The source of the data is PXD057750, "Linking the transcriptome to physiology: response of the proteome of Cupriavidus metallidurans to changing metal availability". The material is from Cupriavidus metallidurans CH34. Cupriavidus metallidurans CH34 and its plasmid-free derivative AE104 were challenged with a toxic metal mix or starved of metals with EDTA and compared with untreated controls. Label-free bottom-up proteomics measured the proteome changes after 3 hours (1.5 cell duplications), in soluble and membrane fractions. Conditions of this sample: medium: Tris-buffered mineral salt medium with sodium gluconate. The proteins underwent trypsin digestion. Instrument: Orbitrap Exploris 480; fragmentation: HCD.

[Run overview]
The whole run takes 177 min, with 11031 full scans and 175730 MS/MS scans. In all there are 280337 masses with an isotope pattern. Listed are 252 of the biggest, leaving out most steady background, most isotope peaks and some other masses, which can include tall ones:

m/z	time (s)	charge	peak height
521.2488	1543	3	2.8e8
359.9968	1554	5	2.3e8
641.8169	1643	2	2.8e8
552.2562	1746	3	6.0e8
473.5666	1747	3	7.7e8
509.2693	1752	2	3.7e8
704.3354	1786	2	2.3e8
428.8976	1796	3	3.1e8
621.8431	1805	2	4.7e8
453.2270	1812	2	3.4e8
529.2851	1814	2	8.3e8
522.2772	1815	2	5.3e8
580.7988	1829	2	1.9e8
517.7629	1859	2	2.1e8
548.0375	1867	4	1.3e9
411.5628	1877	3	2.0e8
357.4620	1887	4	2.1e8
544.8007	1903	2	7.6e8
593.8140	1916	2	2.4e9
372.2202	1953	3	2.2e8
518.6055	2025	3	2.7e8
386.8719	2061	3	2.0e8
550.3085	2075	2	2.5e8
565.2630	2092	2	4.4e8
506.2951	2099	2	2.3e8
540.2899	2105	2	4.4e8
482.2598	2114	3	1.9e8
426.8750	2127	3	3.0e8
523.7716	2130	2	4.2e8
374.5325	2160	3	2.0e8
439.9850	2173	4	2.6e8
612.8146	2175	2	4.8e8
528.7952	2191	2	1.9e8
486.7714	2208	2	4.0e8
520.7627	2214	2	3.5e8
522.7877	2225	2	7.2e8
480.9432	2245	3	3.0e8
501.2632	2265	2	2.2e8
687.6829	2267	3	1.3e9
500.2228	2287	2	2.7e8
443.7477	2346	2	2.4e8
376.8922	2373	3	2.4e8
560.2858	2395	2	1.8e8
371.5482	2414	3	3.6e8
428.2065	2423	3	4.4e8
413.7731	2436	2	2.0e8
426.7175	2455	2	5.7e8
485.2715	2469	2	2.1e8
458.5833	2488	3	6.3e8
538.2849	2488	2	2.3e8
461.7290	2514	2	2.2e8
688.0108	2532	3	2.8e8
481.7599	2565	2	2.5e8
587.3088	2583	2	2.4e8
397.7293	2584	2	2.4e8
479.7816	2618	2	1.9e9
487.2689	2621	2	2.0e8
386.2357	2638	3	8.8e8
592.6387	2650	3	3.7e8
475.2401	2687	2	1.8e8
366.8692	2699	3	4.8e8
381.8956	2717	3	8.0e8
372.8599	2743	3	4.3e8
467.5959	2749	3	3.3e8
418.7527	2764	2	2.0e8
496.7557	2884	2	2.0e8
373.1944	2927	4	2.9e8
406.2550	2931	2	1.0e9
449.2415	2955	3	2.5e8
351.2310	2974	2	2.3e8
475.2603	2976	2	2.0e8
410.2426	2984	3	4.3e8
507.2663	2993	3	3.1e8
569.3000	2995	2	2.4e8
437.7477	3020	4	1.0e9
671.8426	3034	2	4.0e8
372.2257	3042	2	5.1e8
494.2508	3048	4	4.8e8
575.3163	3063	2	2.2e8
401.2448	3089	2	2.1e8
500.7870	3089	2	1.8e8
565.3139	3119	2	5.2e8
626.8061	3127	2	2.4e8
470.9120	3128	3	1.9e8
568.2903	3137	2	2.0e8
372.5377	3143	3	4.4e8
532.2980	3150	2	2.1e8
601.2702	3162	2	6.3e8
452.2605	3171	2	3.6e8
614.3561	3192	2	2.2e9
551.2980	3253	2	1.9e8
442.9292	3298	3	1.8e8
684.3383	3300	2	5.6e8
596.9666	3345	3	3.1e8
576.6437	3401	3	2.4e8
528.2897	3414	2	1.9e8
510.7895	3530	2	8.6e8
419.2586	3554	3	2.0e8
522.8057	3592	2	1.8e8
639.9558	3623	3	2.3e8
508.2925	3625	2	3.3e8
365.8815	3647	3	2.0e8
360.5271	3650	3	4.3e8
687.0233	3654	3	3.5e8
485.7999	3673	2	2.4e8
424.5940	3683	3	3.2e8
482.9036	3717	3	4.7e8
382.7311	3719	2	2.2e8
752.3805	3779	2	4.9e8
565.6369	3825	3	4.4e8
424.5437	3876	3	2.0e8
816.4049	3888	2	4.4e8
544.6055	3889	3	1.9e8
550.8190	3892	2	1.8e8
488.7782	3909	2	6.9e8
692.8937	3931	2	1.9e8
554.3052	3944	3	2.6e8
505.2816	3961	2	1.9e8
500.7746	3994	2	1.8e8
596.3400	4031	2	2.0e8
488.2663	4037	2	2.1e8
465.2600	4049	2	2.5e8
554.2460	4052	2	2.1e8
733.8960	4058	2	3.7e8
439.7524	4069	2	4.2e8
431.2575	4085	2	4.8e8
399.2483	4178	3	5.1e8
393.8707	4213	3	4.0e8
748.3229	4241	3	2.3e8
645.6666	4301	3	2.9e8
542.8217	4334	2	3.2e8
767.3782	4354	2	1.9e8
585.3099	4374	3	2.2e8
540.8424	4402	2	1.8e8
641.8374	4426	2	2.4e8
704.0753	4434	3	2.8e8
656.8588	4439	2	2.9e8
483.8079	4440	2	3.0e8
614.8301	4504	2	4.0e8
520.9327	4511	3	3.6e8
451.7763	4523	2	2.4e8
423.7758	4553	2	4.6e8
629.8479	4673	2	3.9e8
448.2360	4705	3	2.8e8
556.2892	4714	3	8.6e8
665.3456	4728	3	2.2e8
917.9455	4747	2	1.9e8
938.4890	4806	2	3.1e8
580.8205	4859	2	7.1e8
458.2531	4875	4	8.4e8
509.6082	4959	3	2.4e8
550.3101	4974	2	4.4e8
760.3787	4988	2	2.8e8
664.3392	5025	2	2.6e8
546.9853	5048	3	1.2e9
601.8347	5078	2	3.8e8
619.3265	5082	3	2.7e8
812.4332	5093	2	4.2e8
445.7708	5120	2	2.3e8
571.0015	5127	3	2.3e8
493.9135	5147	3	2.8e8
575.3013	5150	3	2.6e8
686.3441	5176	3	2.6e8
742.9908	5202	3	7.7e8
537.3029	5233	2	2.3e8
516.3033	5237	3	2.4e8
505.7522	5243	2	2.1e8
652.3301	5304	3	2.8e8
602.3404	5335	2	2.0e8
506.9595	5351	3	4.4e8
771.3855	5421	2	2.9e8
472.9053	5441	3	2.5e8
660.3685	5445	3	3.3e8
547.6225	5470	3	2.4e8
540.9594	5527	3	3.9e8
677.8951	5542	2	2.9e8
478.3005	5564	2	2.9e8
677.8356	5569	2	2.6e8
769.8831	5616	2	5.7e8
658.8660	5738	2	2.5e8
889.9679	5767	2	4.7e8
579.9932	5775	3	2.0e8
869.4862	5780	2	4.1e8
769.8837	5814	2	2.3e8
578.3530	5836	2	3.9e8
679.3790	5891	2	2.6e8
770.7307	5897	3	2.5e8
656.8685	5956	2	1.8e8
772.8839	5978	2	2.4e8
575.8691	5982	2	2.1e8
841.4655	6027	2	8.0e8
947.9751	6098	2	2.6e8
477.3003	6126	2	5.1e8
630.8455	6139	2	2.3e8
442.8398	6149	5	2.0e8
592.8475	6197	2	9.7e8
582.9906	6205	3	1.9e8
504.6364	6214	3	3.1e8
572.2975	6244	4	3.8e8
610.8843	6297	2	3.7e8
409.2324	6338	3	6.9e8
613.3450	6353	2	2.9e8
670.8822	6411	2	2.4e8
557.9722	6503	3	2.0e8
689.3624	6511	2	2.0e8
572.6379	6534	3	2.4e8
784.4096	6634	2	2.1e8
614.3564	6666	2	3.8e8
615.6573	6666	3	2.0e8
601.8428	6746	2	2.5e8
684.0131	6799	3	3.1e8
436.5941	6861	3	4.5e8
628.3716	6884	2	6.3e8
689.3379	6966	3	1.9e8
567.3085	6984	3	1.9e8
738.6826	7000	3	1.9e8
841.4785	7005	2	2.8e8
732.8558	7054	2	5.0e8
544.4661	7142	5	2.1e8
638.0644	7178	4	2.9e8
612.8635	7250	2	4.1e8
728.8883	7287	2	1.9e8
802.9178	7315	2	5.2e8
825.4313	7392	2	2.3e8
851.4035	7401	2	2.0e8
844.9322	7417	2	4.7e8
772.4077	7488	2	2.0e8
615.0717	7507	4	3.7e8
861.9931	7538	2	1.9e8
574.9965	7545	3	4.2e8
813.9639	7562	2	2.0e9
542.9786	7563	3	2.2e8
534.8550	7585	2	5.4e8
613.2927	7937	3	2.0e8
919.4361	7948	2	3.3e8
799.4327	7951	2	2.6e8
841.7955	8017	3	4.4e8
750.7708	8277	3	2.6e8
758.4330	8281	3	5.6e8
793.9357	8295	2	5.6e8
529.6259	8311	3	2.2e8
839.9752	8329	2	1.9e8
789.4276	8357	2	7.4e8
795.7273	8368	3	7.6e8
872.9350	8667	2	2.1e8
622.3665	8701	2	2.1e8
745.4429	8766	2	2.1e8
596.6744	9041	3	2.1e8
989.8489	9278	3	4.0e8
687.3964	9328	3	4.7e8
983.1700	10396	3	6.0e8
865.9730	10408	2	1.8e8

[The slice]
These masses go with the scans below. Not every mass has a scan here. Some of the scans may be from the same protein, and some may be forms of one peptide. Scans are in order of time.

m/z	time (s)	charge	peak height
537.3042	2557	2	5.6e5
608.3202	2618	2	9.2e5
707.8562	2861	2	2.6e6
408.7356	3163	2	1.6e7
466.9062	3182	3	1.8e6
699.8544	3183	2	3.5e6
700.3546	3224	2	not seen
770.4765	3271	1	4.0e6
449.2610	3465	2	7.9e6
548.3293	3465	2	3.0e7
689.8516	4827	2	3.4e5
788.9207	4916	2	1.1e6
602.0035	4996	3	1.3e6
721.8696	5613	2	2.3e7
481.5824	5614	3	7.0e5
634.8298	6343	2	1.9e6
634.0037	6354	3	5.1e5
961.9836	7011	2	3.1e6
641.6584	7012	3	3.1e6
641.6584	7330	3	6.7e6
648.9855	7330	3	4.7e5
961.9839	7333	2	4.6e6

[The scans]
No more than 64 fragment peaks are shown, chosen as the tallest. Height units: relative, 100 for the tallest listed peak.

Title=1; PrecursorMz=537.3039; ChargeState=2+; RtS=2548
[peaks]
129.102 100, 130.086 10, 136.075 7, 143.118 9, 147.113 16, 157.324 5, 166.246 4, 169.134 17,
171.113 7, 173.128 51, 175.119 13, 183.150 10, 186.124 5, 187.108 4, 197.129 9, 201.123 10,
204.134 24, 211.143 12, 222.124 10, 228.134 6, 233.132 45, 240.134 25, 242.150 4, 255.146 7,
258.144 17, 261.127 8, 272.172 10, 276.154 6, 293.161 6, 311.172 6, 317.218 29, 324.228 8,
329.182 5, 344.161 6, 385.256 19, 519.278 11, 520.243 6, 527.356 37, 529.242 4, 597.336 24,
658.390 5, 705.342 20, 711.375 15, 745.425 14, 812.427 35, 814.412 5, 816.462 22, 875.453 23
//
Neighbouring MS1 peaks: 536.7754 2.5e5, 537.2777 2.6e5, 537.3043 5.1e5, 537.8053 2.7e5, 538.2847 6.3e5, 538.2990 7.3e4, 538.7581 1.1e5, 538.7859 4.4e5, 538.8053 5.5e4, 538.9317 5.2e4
Labelled peaks:
y1 +K	147.113
y2 +G	204.134
y3 +L	317.218
y5 +PI	527.356
y6 +M	658.390
y7 +S	745.425
y8 +A	816.462
b2 +EK	258.144
b3 +A	329.182
y1-18	129.102
y1-17	130.086
y2-18	186.124
y2-17	187.108
b2-18	240.134
b3-18	311.172
b5-18	529.242
internal-PIL	324.228
ID: EKASMPILGK (99%)

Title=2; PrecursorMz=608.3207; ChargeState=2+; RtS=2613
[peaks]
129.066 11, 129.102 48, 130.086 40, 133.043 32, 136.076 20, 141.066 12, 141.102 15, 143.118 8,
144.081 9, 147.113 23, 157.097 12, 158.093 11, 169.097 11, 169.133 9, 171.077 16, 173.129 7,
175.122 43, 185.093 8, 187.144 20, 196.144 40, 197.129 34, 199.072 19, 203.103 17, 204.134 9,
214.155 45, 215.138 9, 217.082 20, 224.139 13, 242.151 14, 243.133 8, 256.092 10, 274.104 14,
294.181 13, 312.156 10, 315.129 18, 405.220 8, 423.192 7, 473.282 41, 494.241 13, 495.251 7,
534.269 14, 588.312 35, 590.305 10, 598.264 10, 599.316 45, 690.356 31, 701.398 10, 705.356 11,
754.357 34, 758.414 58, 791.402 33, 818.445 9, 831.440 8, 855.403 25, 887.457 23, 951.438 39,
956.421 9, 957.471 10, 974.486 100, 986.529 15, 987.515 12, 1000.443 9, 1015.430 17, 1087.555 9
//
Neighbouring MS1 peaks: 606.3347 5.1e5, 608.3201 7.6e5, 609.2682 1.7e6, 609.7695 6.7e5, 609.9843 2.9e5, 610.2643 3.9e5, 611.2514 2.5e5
Labelled peaks:
y1 +R	175.122
y4 +QAV	473.282
y5 +D	588.312
y6 +I	701.398
y7 +G	758.414
y8 +E	887.457
y9 +S	974.486
y10 +L	1087.555
b2 +QL	242.151
y1-17	158.093
y9-17	957.471
b2-18	224.139
b3-17	312.156
a2	214.155
precursor-18(2+)	599.316
internal-SEG-18	256.092
internal-SEG	274.104
internal-DQA	315.129
ID: QLSEGIDQAVR (99%)

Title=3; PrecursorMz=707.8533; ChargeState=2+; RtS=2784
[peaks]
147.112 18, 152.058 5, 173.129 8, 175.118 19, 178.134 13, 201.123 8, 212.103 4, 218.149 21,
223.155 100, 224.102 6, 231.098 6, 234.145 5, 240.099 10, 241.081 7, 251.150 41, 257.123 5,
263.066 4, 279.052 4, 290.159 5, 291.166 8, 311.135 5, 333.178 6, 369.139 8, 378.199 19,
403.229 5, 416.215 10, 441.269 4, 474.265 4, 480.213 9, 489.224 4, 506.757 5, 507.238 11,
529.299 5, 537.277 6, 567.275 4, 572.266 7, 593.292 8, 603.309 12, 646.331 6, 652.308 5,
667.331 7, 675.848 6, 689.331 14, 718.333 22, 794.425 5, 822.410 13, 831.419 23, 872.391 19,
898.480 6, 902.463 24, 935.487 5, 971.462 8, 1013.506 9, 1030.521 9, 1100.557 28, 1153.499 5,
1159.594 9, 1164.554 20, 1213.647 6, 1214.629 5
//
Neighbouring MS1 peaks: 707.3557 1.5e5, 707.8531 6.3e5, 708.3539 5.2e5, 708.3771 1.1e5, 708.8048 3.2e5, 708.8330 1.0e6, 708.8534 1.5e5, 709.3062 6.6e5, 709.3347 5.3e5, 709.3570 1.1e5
Labelled peaks:
y1 +K	147.112
y2 +A	218.149
y3 +D	333.178
y4 +M[Oxidation]	480.213
y5 +L	593.292
y10	1164.554
b2 +HI	251.150
b7	822.410
b8 +L	935.487
y2-17	201.123
y4-64	416.215
y5-64	529.299
y10-64	1100.557
y11-64	1213.647
a2	223.155
ID: HISEQNLLM[Oxidation]DAK (99%)
Another precursor seems to contribute: EEQQAIDEAIDR [z=2] - y1 175.118, y3 403.229, y4 474.265, y5 603.309, y6 718.333, y7 831.419, y9 1030.521

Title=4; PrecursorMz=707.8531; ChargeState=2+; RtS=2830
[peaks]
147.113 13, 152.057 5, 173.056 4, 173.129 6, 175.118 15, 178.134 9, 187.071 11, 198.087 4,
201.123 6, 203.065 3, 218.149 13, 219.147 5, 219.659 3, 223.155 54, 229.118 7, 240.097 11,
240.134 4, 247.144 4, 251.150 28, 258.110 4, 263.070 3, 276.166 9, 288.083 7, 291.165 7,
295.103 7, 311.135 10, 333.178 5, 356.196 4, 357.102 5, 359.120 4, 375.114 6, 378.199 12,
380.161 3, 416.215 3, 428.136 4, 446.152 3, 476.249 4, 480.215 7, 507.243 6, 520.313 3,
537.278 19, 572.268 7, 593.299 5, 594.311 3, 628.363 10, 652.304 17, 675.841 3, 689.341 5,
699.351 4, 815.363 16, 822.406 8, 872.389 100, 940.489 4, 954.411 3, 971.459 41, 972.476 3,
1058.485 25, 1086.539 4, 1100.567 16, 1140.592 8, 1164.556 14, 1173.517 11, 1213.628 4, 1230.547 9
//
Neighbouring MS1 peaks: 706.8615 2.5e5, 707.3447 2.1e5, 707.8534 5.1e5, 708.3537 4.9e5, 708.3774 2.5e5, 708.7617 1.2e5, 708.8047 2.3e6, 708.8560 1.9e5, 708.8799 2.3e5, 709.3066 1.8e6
Same precursor as scan 3. The peaks in common include that scan's b2, b7, y1, y2, y3, y4, y5 and y10.
Labelled peaks:
y1 +K	147.113
y2 +A	218.149
y3 +D	333.178
y4 +M[Oxidation]	480.215
y5 +L	593.299
y10	1164.556
b2 +HI	251.150
b7	822.406
y2-17	201.123
y4-64	416.215
y6-17	689.341
a2	223.155
precursor-17(2+)	699.351
internal-QNL	356.196
ID: HISEQNLLM[Oxidation]DAK (99%)

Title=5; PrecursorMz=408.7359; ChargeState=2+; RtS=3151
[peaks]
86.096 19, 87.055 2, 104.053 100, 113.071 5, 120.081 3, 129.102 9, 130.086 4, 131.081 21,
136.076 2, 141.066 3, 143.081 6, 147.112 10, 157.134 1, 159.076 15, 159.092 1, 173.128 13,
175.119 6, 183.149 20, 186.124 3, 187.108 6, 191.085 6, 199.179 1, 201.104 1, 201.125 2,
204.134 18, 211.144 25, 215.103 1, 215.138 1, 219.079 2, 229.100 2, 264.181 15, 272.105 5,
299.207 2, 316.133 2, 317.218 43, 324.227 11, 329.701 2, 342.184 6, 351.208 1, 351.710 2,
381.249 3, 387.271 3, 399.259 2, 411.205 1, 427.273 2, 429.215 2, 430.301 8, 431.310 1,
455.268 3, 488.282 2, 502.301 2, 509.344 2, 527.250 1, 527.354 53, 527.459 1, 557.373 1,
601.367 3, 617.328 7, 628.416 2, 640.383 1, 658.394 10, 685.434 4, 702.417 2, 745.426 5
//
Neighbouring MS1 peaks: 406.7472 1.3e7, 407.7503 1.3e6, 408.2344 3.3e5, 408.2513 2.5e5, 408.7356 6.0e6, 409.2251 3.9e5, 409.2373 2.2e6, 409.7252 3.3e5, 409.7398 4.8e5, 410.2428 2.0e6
Compared with scan 1, this peptide measures about 257.14 Da lighter. Shared peaks include that scan's y1, y2, y3, y5, y6 and y7.
Labelled peaks:
y1 +K	147.112
y2 +G	204.134
y3 +L	317.218
y4 +I	430.301
y5 +P	527.354
y5(2+)	264.181
y6 +M	658.394
y6(2+)	329.701
y7 +S	745.426
b2 +AS	159.076
y1-18	129.102
y1-17	130.086
y2-18	186.124
y2-17	187.108
y3-18	299.207
b2-18	141.066
b3-18	272.105
a2	131.081
internal-PI-28	183.149
internal-SM-28	191.085
internal-MP-28	201.104
internal-PI	211.144
internal-SM	219.079
internal-MP	229.100
internal-SMP	316.133
internal-PIL	324.227
internal-MPI	342.184
internal-PILG	381.249
internal-SMPI	429.215
internal-MPIL	455.268
imm(L/I)	86.096
imm(M)	104.053
ID: ASMPILGK (99%)

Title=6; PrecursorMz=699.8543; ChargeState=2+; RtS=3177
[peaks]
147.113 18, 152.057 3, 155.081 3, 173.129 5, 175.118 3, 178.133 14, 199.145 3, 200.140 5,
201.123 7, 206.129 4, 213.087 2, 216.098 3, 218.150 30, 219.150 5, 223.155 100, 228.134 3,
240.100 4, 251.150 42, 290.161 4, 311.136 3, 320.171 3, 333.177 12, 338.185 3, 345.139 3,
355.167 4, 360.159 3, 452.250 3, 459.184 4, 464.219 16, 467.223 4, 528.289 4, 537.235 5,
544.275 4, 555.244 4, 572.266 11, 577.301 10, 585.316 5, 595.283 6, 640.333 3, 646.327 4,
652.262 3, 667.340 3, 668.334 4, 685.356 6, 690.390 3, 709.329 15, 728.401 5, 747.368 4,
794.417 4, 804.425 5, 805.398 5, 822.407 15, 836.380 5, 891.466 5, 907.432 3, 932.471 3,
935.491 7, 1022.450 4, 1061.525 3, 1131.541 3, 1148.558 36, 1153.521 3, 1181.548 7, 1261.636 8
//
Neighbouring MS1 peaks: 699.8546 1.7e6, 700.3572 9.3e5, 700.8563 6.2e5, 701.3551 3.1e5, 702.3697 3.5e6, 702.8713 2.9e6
Compared with scan 4, the neutral mass is about 16.00 Da lighter. Shared peaks include that scan's b2, b7, y1, y2 and y3. Shifted by that mass: scan 4's y4 to 464.219, y5 to 577.301, y10 to 1148.558.
Labelled peaks:
y1 +K	147.113
y2 +A	218.150
y3 +D	333.177
y4 +M	464.219
y5 +L	577.301
y6 +L	690.390
y7 +N	804.425
y8 +Q	932.471
y9 +E	1061.525
y10 +S	1148.558
y11 +I	1261.636
b2 +HI	251.150
b3 +S	338.185
b4 +E	467.223
b5 +Q	595.283
b6 +N	709.329
b6(2+)	355.167
b7 +L	822.407
b8 +L	935.491
b10 +MD	1181.548
y2-18	200.140
y2-17	201.123
y10-17	1131.541
b3-18	320.171
a2	223.155
a7	794.417
internal-NL	228.134
internal-SEQ	345.139
internal-LMD	360.159
internal-SEQN	459.184
ID: HISEQNLLMDAK (99%)
Another precursor seems to contribute: ETFDAALDTC[Carbamidomethyl]EK [z=2] - y4 537.235, y5 652.262, y7 836.380, y9 1022.450

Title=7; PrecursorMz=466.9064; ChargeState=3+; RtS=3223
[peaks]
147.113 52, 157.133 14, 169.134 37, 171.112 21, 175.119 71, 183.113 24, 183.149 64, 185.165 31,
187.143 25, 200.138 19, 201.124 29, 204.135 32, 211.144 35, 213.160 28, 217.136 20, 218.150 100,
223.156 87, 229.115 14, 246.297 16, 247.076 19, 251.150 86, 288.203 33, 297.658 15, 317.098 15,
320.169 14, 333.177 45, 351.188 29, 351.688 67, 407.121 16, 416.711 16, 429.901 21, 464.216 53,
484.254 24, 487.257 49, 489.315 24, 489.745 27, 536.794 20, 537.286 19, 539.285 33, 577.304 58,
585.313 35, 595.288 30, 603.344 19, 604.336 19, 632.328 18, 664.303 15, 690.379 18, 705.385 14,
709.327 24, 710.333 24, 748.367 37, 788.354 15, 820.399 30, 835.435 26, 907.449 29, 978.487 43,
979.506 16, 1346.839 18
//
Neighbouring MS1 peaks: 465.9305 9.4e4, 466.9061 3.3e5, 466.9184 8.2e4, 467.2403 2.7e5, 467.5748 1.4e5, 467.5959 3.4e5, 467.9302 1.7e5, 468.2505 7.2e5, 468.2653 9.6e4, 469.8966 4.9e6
The same neutral mass as scan 6, at another charge. Shared peaks include that scan's b5, b6, y1, y2, y3, y4, y5 and y6.
Labelled peaks:
y1 +K	147.113
y2 +A	218.150
y3 +D	333.177
y4 +M	464.216
y5 +L	577.304
y6 +L	690.379
b2 +HI	251.150
b5 +SEQ	595.288
b6 +N	709.327
y2-18	200.138
y2-17	201.124
b3-18	320.169
a2	223.156
ID: HISEQNLLMDAK (99%)
Another precursor seems to contribute: IPLVASDTDSVKR [z=3] - y1 175.119, b2 211.144, y4 489.315, y6 705.385, y8 907.449, y9 978.487

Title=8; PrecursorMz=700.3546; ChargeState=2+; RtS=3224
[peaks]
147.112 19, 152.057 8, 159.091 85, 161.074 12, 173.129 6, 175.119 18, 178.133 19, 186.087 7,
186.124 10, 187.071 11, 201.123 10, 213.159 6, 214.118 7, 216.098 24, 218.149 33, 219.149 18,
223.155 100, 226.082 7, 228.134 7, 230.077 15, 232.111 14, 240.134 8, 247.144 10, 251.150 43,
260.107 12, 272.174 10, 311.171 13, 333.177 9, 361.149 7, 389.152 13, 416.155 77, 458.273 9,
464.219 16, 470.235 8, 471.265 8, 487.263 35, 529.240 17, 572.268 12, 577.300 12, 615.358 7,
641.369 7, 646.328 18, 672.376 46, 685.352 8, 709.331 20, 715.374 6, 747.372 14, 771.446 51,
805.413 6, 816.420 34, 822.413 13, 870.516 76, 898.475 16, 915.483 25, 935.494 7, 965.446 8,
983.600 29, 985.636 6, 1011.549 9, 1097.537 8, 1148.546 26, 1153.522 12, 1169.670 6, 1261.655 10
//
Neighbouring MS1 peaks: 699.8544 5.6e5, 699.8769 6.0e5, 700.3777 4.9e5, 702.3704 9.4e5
Labelled peaks:
y1 +K	147.112
y2 +A	218.149
y3 +D	333.177
y4 +M	464.219
y5 +L	577.300
y10	1148.546
y11 +I	1261.655
b2 +HI	251.150
b6	709.331
b7 +L	822.413
b8 +L	935.494
y2-17	201.123
y6-18	672.376
a2	223.155
ID: HISEQNLLMDAK picked at isotope +1 (99%)

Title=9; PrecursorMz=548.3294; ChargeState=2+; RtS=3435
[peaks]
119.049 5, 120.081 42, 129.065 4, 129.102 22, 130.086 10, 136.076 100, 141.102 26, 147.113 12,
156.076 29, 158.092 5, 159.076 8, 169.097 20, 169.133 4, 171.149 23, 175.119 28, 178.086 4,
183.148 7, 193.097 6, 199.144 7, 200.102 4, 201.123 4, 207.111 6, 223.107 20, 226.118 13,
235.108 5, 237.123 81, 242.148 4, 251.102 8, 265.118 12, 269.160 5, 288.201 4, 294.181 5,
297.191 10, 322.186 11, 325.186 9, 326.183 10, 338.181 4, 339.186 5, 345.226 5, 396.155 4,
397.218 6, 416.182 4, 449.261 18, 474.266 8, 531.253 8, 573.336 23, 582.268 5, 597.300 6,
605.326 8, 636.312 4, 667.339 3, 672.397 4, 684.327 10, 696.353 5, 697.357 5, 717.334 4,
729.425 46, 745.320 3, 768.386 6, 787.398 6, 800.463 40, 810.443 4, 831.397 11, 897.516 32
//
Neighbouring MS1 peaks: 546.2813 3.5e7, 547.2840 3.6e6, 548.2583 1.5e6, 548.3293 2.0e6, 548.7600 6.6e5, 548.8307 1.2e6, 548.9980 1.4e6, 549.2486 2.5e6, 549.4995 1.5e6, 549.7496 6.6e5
Labelled peaks:
y1 +R	175.119
y3 +VA	345.226
y4 +E	474.266
y5 +V	573.336
y7 +GV	729.425
y8 +A	800.463
y9 +P	897.516
y9(2+)	449.261
b2 +VV	199.144
y1-17	158.092
a2	171.149
internal-PAG	226.118
internal-VPAG	325.186
ID: VVPAGVVEVAR (99%)
Another precursor seems to contribute: TYFSAEAGLH [z=2] - y1 156.076, b2 265.118, y2 269.160, y3 326.183, y4 397.218, y6 597.300, y7 684.327, y8 831.397

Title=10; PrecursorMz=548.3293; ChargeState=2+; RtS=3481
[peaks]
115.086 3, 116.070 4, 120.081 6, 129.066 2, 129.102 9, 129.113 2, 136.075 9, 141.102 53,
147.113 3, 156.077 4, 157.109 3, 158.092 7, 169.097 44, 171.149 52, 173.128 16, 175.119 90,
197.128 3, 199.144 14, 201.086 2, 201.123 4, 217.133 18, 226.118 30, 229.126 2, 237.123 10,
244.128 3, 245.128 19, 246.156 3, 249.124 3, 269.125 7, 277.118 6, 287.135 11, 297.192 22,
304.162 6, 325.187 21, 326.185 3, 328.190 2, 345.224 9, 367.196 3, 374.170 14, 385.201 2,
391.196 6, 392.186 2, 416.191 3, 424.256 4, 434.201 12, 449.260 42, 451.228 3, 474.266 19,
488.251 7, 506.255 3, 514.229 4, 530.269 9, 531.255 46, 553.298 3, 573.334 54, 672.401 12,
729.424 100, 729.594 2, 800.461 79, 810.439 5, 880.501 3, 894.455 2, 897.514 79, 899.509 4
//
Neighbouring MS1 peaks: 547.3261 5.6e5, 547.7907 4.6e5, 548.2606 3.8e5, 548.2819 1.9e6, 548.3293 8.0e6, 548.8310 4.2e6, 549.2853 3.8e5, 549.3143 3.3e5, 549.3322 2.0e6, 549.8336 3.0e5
The same precursor as scan 9. The peaks in common include scan 9's y1, y3, y4, y5, y7, y8, y9 and y9(2+).
Labelled peaks:
y1 +R	175.119
y2 +A	246.156
y3 +V	345.224
y4 +E	474.266
y5 +V	573.334
y6 +V	672.401
y7 +G	729.424
y8 +A	800.461
y9 +P	897.514
y9(2+)	449.260
b2 +VV	199.144
b5 +PAG	424.256
y1-18	157.109
y1-17	158.092
y6-17(2+)	328.190
a2	171.149
internal-AG	129.066
internal-PA-28	141.102
internal-PA	169.097
internal-VP	197.128
internal-PAG	226.118
internal-VPAG	325.187
internal-PAGVVE	553.298
imm(R)	129.113
ID: VVPAGVVEVAR (99%)

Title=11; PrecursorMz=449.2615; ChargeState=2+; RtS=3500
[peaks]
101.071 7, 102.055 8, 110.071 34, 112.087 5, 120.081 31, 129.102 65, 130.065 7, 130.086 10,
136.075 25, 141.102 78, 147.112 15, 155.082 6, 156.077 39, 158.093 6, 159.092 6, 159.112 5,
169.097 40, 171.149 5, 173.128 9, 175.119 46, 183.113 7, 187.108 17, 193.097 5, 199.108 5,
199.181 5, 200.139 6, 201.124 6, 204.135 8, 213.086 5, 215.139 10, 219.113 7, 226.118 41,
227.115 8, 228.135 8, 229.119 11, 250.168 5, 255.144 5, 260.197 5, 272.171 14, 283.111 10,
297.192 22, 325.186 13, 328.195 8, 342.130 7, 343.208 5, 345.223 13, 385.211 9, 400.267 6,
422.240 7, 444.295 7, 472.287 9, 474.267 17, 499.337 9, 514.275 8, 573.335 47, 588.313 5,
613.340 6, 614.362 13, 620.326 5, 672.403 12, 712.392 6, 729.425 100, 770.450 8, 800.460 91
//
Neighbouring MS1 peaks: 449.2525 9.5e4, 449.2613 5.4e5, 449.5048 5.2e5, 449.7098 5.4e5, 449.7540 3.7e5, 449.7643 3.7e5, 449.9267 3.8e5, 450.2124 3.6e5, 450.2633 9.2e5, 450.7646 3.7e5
Relative to scan 10, the neutral mass is about 198.14 Da lighter. The two peak together, so the shorter may have broken off the longer in the ion source. Recurring here: scan 10's y1, y3, y4, y5, y6, y7 and y8. Shifted by that mass: scan 10's b5 to 226.118 (b3 here).
Labelled peaks:
y1 +R	175.119
y3 +VA	345.223
y4 +E	474.267
y5 +V	573.335
y6 +V	672.403
y7 +G	729.425
y8 +A	800.460
b2 +PA	169.097
b3 +G	226.118
b4 +V	325.186
y1-17	158.093
y3-17	328.195
y7-17	712.392
a2	141.102
a4	297.192
internal-VE-28	201.124
internal-AGV	228.135
internal-VE	229.119
internal-GVVE	385.211
imm(E)	102.055
imm(R-17)	112.087
ID: PAGVVEVAR (99%)

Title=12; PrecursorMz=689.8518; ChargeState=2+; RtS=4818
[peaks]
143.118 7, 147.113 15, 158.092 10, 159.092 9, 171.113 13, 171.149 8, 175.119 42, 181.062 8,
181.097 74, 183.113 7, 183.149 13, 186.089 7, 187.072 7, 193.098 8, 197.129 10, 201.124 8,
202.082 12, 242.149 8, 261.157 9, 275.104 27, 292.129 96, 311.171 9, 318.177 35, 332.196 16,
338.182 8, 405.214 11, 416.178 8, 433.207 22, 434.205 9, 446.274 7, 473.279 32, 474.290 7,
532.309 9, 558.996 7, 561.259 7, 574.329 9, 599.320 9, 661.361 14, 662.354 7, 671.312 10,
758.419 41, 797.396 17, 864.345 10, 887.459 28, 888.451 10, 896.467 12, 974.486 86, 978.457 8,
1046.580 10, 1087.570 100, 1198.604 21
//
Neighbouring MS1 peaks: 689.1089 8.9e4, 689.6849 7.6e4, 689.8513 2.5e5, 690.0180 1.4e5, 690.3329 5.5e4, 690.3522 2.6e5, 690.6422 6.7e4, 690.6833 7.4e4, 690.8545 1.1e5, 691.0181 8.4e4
Compared with scan 2, this peptide measures about 163.06 Da heavier. The peaks in common include scan 2's y1, y4, y7, y8, y9 and y10. Moved by the same mass: scan 2's b2 to 405.214 (b3 here).
Labelled peaks:
y1 +R	175.119
y4 +QAV	473.279
y7 +GID	758.419
y8 +E	887.459
y9 +S	974.486
y10 +L	1087.570
b2 +YQ	292.129
b3 +L	405.214
y1-17	158.092
y11-17	1198.604
y11-18(2+)	599.320
b2-17	275.104
internal-GI-28	143.118
internal-GI	171.113
internal-LS-18	183.113
internal-EG	187.072
internal-LS	201.124
internal-QL	242.149
ID: YQLSEGIDQAVR (99%)

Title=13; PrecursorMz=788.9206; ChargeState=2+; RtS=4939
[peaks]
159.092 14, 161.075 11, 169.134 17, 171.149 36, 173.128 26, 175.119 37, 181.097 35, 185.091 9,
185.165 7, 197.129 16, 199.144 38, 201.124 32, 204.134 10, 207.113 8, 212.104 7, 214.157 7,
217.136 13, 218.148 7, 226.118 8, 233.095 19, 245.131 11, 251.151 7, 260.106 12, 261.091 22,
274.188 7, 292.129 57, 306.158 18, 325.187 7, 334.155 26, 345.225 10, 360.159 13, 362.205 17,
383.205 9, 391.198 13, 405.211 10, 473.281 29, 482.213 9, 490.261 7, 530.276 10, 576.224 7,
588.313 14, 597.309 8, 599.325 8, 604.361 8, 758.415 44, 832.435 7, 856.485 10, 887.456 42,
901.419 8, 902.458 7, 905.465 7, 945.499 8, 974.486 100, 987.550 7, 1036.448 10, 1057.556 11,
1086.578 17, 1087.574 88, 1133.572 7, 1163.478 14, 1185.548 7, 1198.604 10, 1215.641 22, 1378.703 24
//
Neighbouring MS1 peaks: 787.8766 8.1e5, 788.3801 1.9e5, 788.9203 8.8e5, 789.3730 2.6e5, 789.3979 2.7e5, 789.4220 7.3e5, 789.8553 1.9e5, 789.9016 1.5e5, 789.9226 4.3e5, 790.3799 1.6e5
Against scan 12, this peptide measures about 198.14 Da heavier. Shared peaks include that scan's y1, y4, y7, y8, y9 and y10. Moved by the same mass: that scan's b2 to 490.261 (b4 here).
Labelled peaks:
y1 +R	175.119
y2 +V	274.188
y3 +A	345.225
y4 +Q	473.281
y5 +D	588.313
y7 +GI	758.415
y8 +E	887.456
y9 +S	974.486
y10 +L	1087.574
y11 +Q	1215.641
y12 +Y	1378.703
b2 +VV	199.144
b3 +Y	362.205
b4 +Q	490.261
y11-17	1198.604
y11-18(2+)	599.325
a2	171.149
internal-LS-28	173.128
internal-LS	201.124
internal-YQ	292.129
internal-VYQ	391.198
internal-YQL	405.211
ID: VVYQLSEGIDQAVR (99%)

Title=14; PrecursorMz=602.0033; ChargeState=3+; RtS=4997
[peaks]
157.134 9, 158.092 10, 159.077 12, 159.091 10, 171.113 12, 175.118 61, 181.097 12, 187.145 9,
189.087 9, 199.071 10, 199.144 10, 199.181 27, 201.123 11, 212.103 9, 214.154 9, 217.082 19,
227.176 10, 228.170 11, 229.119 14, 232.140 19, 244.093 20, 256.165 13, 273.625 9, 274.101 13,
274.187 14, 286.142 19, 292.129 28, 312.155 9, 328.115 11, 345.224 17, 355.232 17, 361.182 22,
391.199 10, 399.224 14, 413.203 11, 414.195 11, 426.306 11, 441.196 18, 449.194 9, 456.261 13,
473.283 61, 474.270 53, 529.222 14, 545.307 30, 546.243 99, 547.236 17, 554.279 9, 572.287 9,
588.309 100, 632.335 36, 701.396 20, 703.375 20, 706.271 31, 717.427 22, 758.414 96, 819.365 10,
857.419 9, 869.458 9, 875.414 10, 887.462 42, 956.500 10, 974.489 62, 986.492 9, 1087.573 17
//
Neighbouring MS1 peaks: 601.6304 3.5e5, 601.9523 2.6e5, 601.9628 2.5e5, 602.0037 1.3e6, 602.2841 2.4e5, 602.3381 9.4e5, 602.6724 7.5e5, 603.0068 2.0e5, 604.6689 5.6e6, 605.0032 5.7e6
Relative to scan 13, the neutral mass is about 227.16 Da heavier. Shared peaks include that scan's y2, y3, y4, y5, y7, y8, y9 and y10. Moved by the same mass: scan 13's b2 to 426.306 (b4 here), b4 to 717.427 (b6 here).
Labelled peaks:
y1 +R	175.118
y2 +V	274.187
y3 +A	345.224
y4 +Q	473.283
y5 +D	588.309
y6 +I	701.396
y7 +G	758.414
y8 +E	887.462
y9 +S	974.489
y10 +L	1087.573
b2 +VK	228.170
b4 +VV	426.306
b6 +YQ	717.427
y1-17	158.092
y5-17(2+)	286.142
internal-GI	171.113
internal-SE-28	189.087
internal-SE-18	199.071
internal-VV	199.144
internal-LS	201.123
internal-SE	217.082
internal-ID	229.119
internal-DQ	244.093
internal-SEG	274.101
internal-YQ	292.129
internal-VYQ	391.199
internal-GIDQ	414.195
ID: VKVVYQLSEGIDQAVR (99%)
Another precursor seems to contribute: ILDGLQTDELC[Carbamidomethyl]PC[Carbamidomethyl]NR [z=3] - b2 227.176, b4 399.224, y3 449.194, y4 546.243, y5 706.271

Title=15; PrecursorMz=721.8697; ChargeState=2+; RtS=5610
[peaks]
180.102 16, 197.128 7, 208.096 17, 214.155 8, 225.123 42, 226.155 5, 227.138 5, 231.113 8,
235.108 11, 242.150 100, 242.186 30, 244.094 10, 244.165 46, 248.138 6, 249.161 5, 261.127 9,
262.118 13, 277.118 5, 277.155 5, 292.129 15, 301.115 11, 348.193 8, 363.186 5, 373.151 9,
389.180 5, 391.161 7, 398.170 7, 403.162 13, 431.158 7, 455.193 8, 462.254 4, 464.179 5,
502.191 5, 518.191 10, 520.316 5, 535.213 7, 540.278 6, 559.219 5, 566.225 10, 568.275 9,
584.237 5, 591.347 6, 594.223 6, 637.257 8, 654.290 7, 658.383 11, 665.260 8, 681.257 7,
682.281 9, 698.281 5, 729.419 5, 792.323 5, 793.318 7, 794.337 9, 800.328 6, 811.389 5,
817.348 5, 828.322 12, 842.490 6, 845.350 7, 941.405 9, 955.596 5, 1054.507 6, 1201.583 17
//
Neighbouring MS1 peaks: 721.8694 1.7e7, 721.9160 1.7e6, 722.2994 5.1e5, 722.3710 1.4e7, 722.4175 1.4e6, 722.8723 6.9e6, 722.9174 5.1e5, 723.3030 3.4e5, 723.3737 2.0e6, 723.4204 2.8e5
Labelled peaks:
y2 +KP	244.165
y4 +YL	520.316
y5 +A	591.347
y9	1054.507
y10 +F	1201.583
b2 +LQ	242.150
y2-18	226.155
y2-17	227.138
b2-17	225.123
a2	214.155
internal-GYA	292.129
internal-NEG	301.115
internal-AYL	348.193
internal-FNE-18	373.151
internal-FNE	391.161
internal-YAY	398.170
internal-GYAY	455.193
internal-NEGY	464.179
ID: LQFNEGYAYLKP (90%)

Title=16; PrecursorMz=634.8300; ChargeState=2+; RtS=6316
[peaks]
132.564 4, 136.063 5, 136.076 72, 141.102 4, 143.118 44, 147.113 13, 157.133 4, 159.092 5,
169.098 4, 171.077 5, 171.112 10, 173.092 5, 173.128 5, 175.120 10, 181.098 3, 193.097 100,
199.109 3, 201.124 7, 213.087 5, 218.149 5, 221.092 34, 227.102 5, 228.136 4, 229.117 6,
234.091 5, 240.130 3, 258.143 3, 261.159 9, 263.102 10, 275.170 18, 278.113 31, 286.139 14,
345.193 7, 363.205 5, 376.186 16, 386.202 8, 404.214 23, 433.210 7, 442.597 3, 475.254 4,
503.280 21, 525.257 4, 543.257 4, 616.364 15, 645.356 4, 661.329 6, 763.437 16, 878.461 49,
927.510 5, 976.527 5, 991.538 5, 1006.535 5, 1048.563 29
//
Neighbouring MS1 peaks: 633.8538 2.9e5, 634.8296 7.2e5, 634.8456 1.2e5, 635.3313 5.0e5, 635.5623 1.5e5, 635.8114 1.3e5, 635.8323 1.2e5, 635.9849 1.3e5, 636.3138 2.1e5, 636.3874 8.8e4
Labelled peaks:
y1 +K	147.113
y2 +A	218.149
y3 +G	275.170
y4 +E	404.214
y5 +V	503.280
y6 +L	616.364
y7 +F	763.437
y8 +D	878.461
y9 +I	991.538
y10 +G	1048.563
b2 +GY	221.092
b3 +G	278.113
y2-17	201.124
y3-17	258.143
y4-18	386.202
a2	193.097
internal-GI-28	143.118
internal-GI	171.112
internal-ID	229.117
internal-FL	261.159
internal-DF	263.102
internal-GID	286.139
internal-IDF	376.186
internal-GIDF	433.210
internal-DFLV	475.254
imm(Y)	136.076
ID: GYGIDFLVEGAK (99%)

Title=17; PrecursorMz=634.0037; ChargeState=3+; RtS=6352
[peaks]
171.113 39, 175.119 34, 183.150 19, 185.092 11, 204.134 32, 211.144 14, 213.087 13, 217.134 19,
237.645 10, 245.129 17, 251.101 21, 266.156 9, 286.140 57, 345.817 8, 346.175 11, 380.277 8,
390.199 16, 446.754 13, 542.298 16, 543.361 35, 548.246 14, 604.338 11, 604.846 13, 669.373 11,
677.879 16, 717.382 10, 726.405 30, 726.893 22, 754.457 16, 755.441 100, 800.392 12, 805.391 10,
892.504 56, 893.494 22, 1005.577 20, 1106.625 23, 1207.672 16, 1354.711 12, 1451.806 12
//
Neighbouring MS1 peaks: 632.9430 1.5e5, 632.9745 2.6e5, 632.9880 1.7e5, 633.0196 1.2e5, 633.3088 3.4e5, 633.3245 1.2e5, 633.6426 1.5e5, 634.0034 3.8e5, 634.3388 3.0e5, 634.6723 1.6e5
Labelled peaks: none
ID: unidentified

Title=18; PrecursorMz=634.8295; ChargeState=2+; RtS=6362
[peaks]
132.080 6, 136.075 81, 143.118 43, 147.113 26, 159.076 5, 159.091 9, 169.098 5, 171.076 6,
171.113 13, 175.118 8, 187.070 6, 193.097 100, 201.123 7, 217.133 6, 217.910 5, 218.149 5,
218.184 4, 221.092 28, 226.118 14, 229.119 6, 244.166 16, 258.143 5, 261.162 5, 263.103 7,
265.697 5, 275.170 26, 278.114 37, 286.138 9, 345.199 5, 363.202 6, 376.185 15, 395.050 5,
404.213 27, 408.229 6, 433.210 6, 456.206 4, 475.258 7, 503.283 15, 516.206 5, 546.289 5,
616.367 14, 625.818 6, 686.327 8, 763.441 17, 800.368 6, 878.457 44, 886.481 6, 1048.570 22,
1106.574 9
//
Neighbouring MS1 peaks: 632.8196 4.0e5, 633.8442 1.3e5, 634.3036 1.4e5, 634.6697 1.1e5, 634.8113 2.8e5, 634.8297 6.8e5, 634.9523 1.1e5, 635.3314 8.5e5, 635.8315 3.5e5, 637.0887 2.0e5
Same precursor as scan 16. The peaks in common include scan 16's y2, y3, y4, y5, y6, y7, y8 and y10.
Labelled peaks:
y1 +K	147.113
y2 +A	218.149
y3 +G	275.170
y4 +E	404.213
y5 +V	503.283
y6 +L	616.367
y7 +F	763.441
y8 +D	878.457
y10 +GI	1048.570
b2 +GY	221.092
b3 +G	278.114
y2-17	201.123
y3-17	258.143
a2	193.097
precursor-18(2+)	625.818
internal-GI-28	143.118
internal-EG-28	159.076
internal-GI	171.113
internal-EG	187.070
internal-ID	229.119
internal-FL	261.162
internal-DF	263.103
internal-GID	286.138
internal-IDF	376.185
internal-GIDF	433.210
internal-DFLV	475.258
imm(Y)	136.075
ID: GYGIDFLVEGAK (99%)

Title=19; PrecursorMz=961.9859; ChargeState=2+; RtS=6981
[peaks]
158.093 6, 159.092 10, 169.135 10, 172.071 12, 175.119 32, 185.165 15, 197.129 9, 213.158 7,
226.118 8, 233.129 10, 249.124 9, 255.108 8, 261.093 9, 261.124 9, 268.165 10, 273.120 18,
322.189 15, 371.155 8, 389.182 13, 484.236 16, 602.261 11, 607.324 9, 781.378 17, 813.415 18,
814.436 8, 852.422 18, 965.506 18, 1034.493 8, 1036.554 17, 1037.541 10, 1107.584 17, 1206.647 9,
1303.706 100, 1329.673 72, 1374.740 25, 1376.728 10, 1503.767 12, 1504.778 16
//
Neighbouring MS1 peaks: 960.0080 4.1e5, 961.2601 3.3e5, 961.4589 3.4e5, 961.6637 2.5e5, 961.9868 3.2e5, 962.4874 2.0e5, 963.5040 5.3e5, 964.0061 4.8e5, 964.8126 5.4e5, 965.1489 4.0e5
Labelled peaks:
y1 +R	175.119
y2 +F	322.189
y5 +GVE	607.324
y7 +SS	781.378
y8 +A	852.422
y9 +L	965.506
y10 +A	1036.554
y11 +A	1107.584
y12 +V	1206.647
y13 +P	1303.706
y14 +A	1374.740
y15 +E	1503.767
b2 +GN	172.071
b3 +T	273.120
y1-17	158.093
b3-18	255.108
b6-18	602.261
internal-PV-28	169.135
internal-PV	197.129
internal-TF	249.124
internal-APV	268.165
y15+i	1504.778
ID: GNTFEAPVAALASSGVEFR (99%)

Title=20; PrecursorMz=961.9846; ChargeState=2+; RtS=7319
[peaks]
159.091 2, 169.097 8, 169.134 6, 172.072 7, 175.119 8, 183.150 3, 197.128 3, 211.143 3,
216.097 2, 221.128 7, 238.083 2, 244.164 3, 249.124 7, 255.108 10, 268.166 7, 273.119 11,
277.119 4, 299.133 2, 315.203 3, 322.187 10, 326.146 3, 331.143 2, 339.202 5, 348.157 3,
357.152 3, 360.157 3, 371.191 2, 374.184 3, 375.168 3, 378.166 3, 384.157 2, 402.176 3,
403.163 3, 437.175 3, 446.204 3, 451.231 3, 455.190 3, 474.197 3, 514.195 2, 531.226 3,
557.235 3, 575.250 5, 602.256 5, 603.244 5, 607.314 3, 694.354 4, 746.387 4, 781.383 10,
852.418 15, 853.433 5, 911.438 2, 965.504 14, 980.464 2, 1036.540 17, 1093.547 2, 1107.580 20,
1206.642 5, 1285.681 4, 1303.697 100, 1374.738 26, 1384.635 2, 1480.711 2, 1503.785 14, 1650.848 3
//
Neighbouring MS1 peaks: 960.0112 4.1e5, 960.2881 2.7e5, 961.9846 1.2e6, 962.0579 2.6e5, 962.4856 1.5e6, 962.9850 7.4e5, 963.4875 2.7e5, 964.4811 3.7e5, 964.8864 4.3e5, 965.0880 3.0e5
The same precursor as scan 19, but 6 min later. The peaks in common include scan 19's y8, y9, y10, y11, y12, y13, y14 and y15.
Labelled peaks:
y1 +R	175.119
y2 +F	322.187
y3 +E	451.231
y5 +GV	607.314
y6 +S	694.354
y7 +S	781.383
y8 +A	852.418
y9 +L	965.504
y10 +A	1036.540
y11 +A	1107.580
y12 +V	1206.642
y13 +P	1303.697
y14 +A	1374.738
y15 +E	1503.785
y16 +F	1650.848
b2 +GN	172.072
b3 +T	273.119
y13-18	1285.681
b3-18	255.108
b4-18	402.176
b4-17	403.163
b6-18	602.256
b6-17	603.244
internal-AP	169.097
internal-PV-28	169.134
internal-PV	197.128
internal-NT	216.097
internal-TF-28	221.128
internal-TF	249.124
internal-APV	268.166
internal-FE	277.119
internal-APVA	339.202
internal-FEA	348.157
internal-TFE-18	360.157
internal-TFE	378.166
ID: GNTFEAPVAALASSGVEFR (99%)

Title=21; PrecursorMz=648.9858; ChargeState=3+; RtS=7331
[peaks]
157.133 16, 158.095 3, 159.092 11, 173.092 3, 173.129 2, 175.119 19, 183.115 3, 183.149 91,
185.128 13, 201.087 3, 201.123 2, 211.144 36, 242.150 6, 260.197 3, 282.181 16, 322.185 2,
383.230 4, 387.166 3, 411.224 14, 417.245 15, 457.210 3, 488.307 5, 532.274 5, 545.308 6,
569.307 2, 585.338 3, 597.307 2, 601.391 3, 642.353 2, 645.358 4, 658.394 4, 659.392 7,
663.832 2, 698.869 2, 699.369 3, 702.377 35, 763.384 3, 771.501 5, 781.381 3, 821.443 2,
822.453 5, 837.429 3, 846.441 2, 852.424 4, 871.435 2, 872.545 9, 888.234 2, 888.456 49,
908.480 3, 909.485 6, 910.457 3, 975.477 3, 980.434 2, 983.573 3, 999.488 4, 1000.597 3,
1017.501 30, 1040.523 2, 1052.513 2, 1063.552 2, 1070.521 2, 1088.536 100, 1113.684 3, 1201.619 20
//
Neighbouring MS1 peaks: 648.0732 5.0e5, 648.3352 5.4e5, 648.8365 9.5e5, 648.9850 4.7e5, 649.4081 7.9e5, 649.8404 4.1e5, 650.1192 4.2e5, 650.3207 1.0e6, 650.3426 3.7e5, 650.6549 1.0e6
Labelled peaks: none
ID: unassigned

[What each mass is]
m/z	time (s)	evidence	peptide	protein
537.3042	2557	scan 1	EKASMPILGK	Uncharacterized protein (Q1LHT3)
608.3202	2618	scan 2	QLSEGIDQAVR	Uncharacterized protein (Q1LHT3)
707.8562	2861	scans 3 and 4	HISEQNLLM[Oxidation]DAK	Uncharacterized protein (Q1LHT3)
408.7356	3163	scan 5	ASMPILGK	Uncharacterized protein (Q1LHT3)
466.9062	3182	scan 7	HISEQNLLMDAK	Uncharacterized protein (Q1LHT3)
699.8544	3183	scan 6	HISEQNLLMDAK	Uncharacterized protein (Q1LHT3)
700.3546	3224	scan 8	HISEQNLLMDAK picked at isotope +1	Uncharacterized protein (Q1LHT3)
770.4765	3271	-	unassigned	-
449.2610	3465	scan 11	PAGVVEVAR	Uncharacterized protein (Q1LHT3)
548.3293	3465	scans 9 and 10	VVPAGVVEVAR	Uncharacterized protein (Q1LHT3)
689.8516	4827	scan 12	YQLSEGIDQAVR	Uncharacterized protein (Q1LHT3)
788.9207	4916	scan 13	VVYQLSEGIDQAVR	Uncharacterized protein (Q1LHT3)
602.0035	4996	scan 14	VKVVYQLSEGIDQAVR	Uncharacterized protein (Q1LHT3)
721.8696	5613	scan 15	LQFNEGYAYLKP	Uncharacterized protein (Q1LHT3)
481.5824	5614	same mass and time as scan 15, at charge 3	LQFNEGYAYLKP	Uncharacterized protein (Q1LHT3)
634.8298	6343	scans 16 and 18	GYGIDFLVEGAK	Uncharacterized protein (Q1LHT3)
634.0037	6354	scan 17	unassigned	-
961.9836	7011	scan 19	GNTFEAPVAALASSGVEFR	Uncharacterized protein (Q1LHT3)
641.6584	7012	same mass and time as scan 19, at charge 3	GNTFEAPVAALASSGVEFR	Uncharacterized protein (Q1LHT3)
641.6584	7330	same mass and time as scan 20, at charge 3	GNTFEAPVAALASSGVEFR	Uncharacterized protein (Q1LHT3)
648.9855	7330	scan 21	unassigned	-
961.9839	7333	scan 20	GNTFEAPVAALASSGVEFR	Uncharacterized protein (Q1LHT3)

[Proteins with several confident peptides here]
- Scans 1, 2, 3, 4, 5, 6, 7, 8, 9, 10, 11, 12, 13, 14, 15, 16, 18, 19 and 20: 12 peptides of Uncharacterized protein (Rmet_3421, Q1LHT3). These scans cover residues 25-34, 37-52, 75-86, 90-108 and 118-152 of its 152 residues.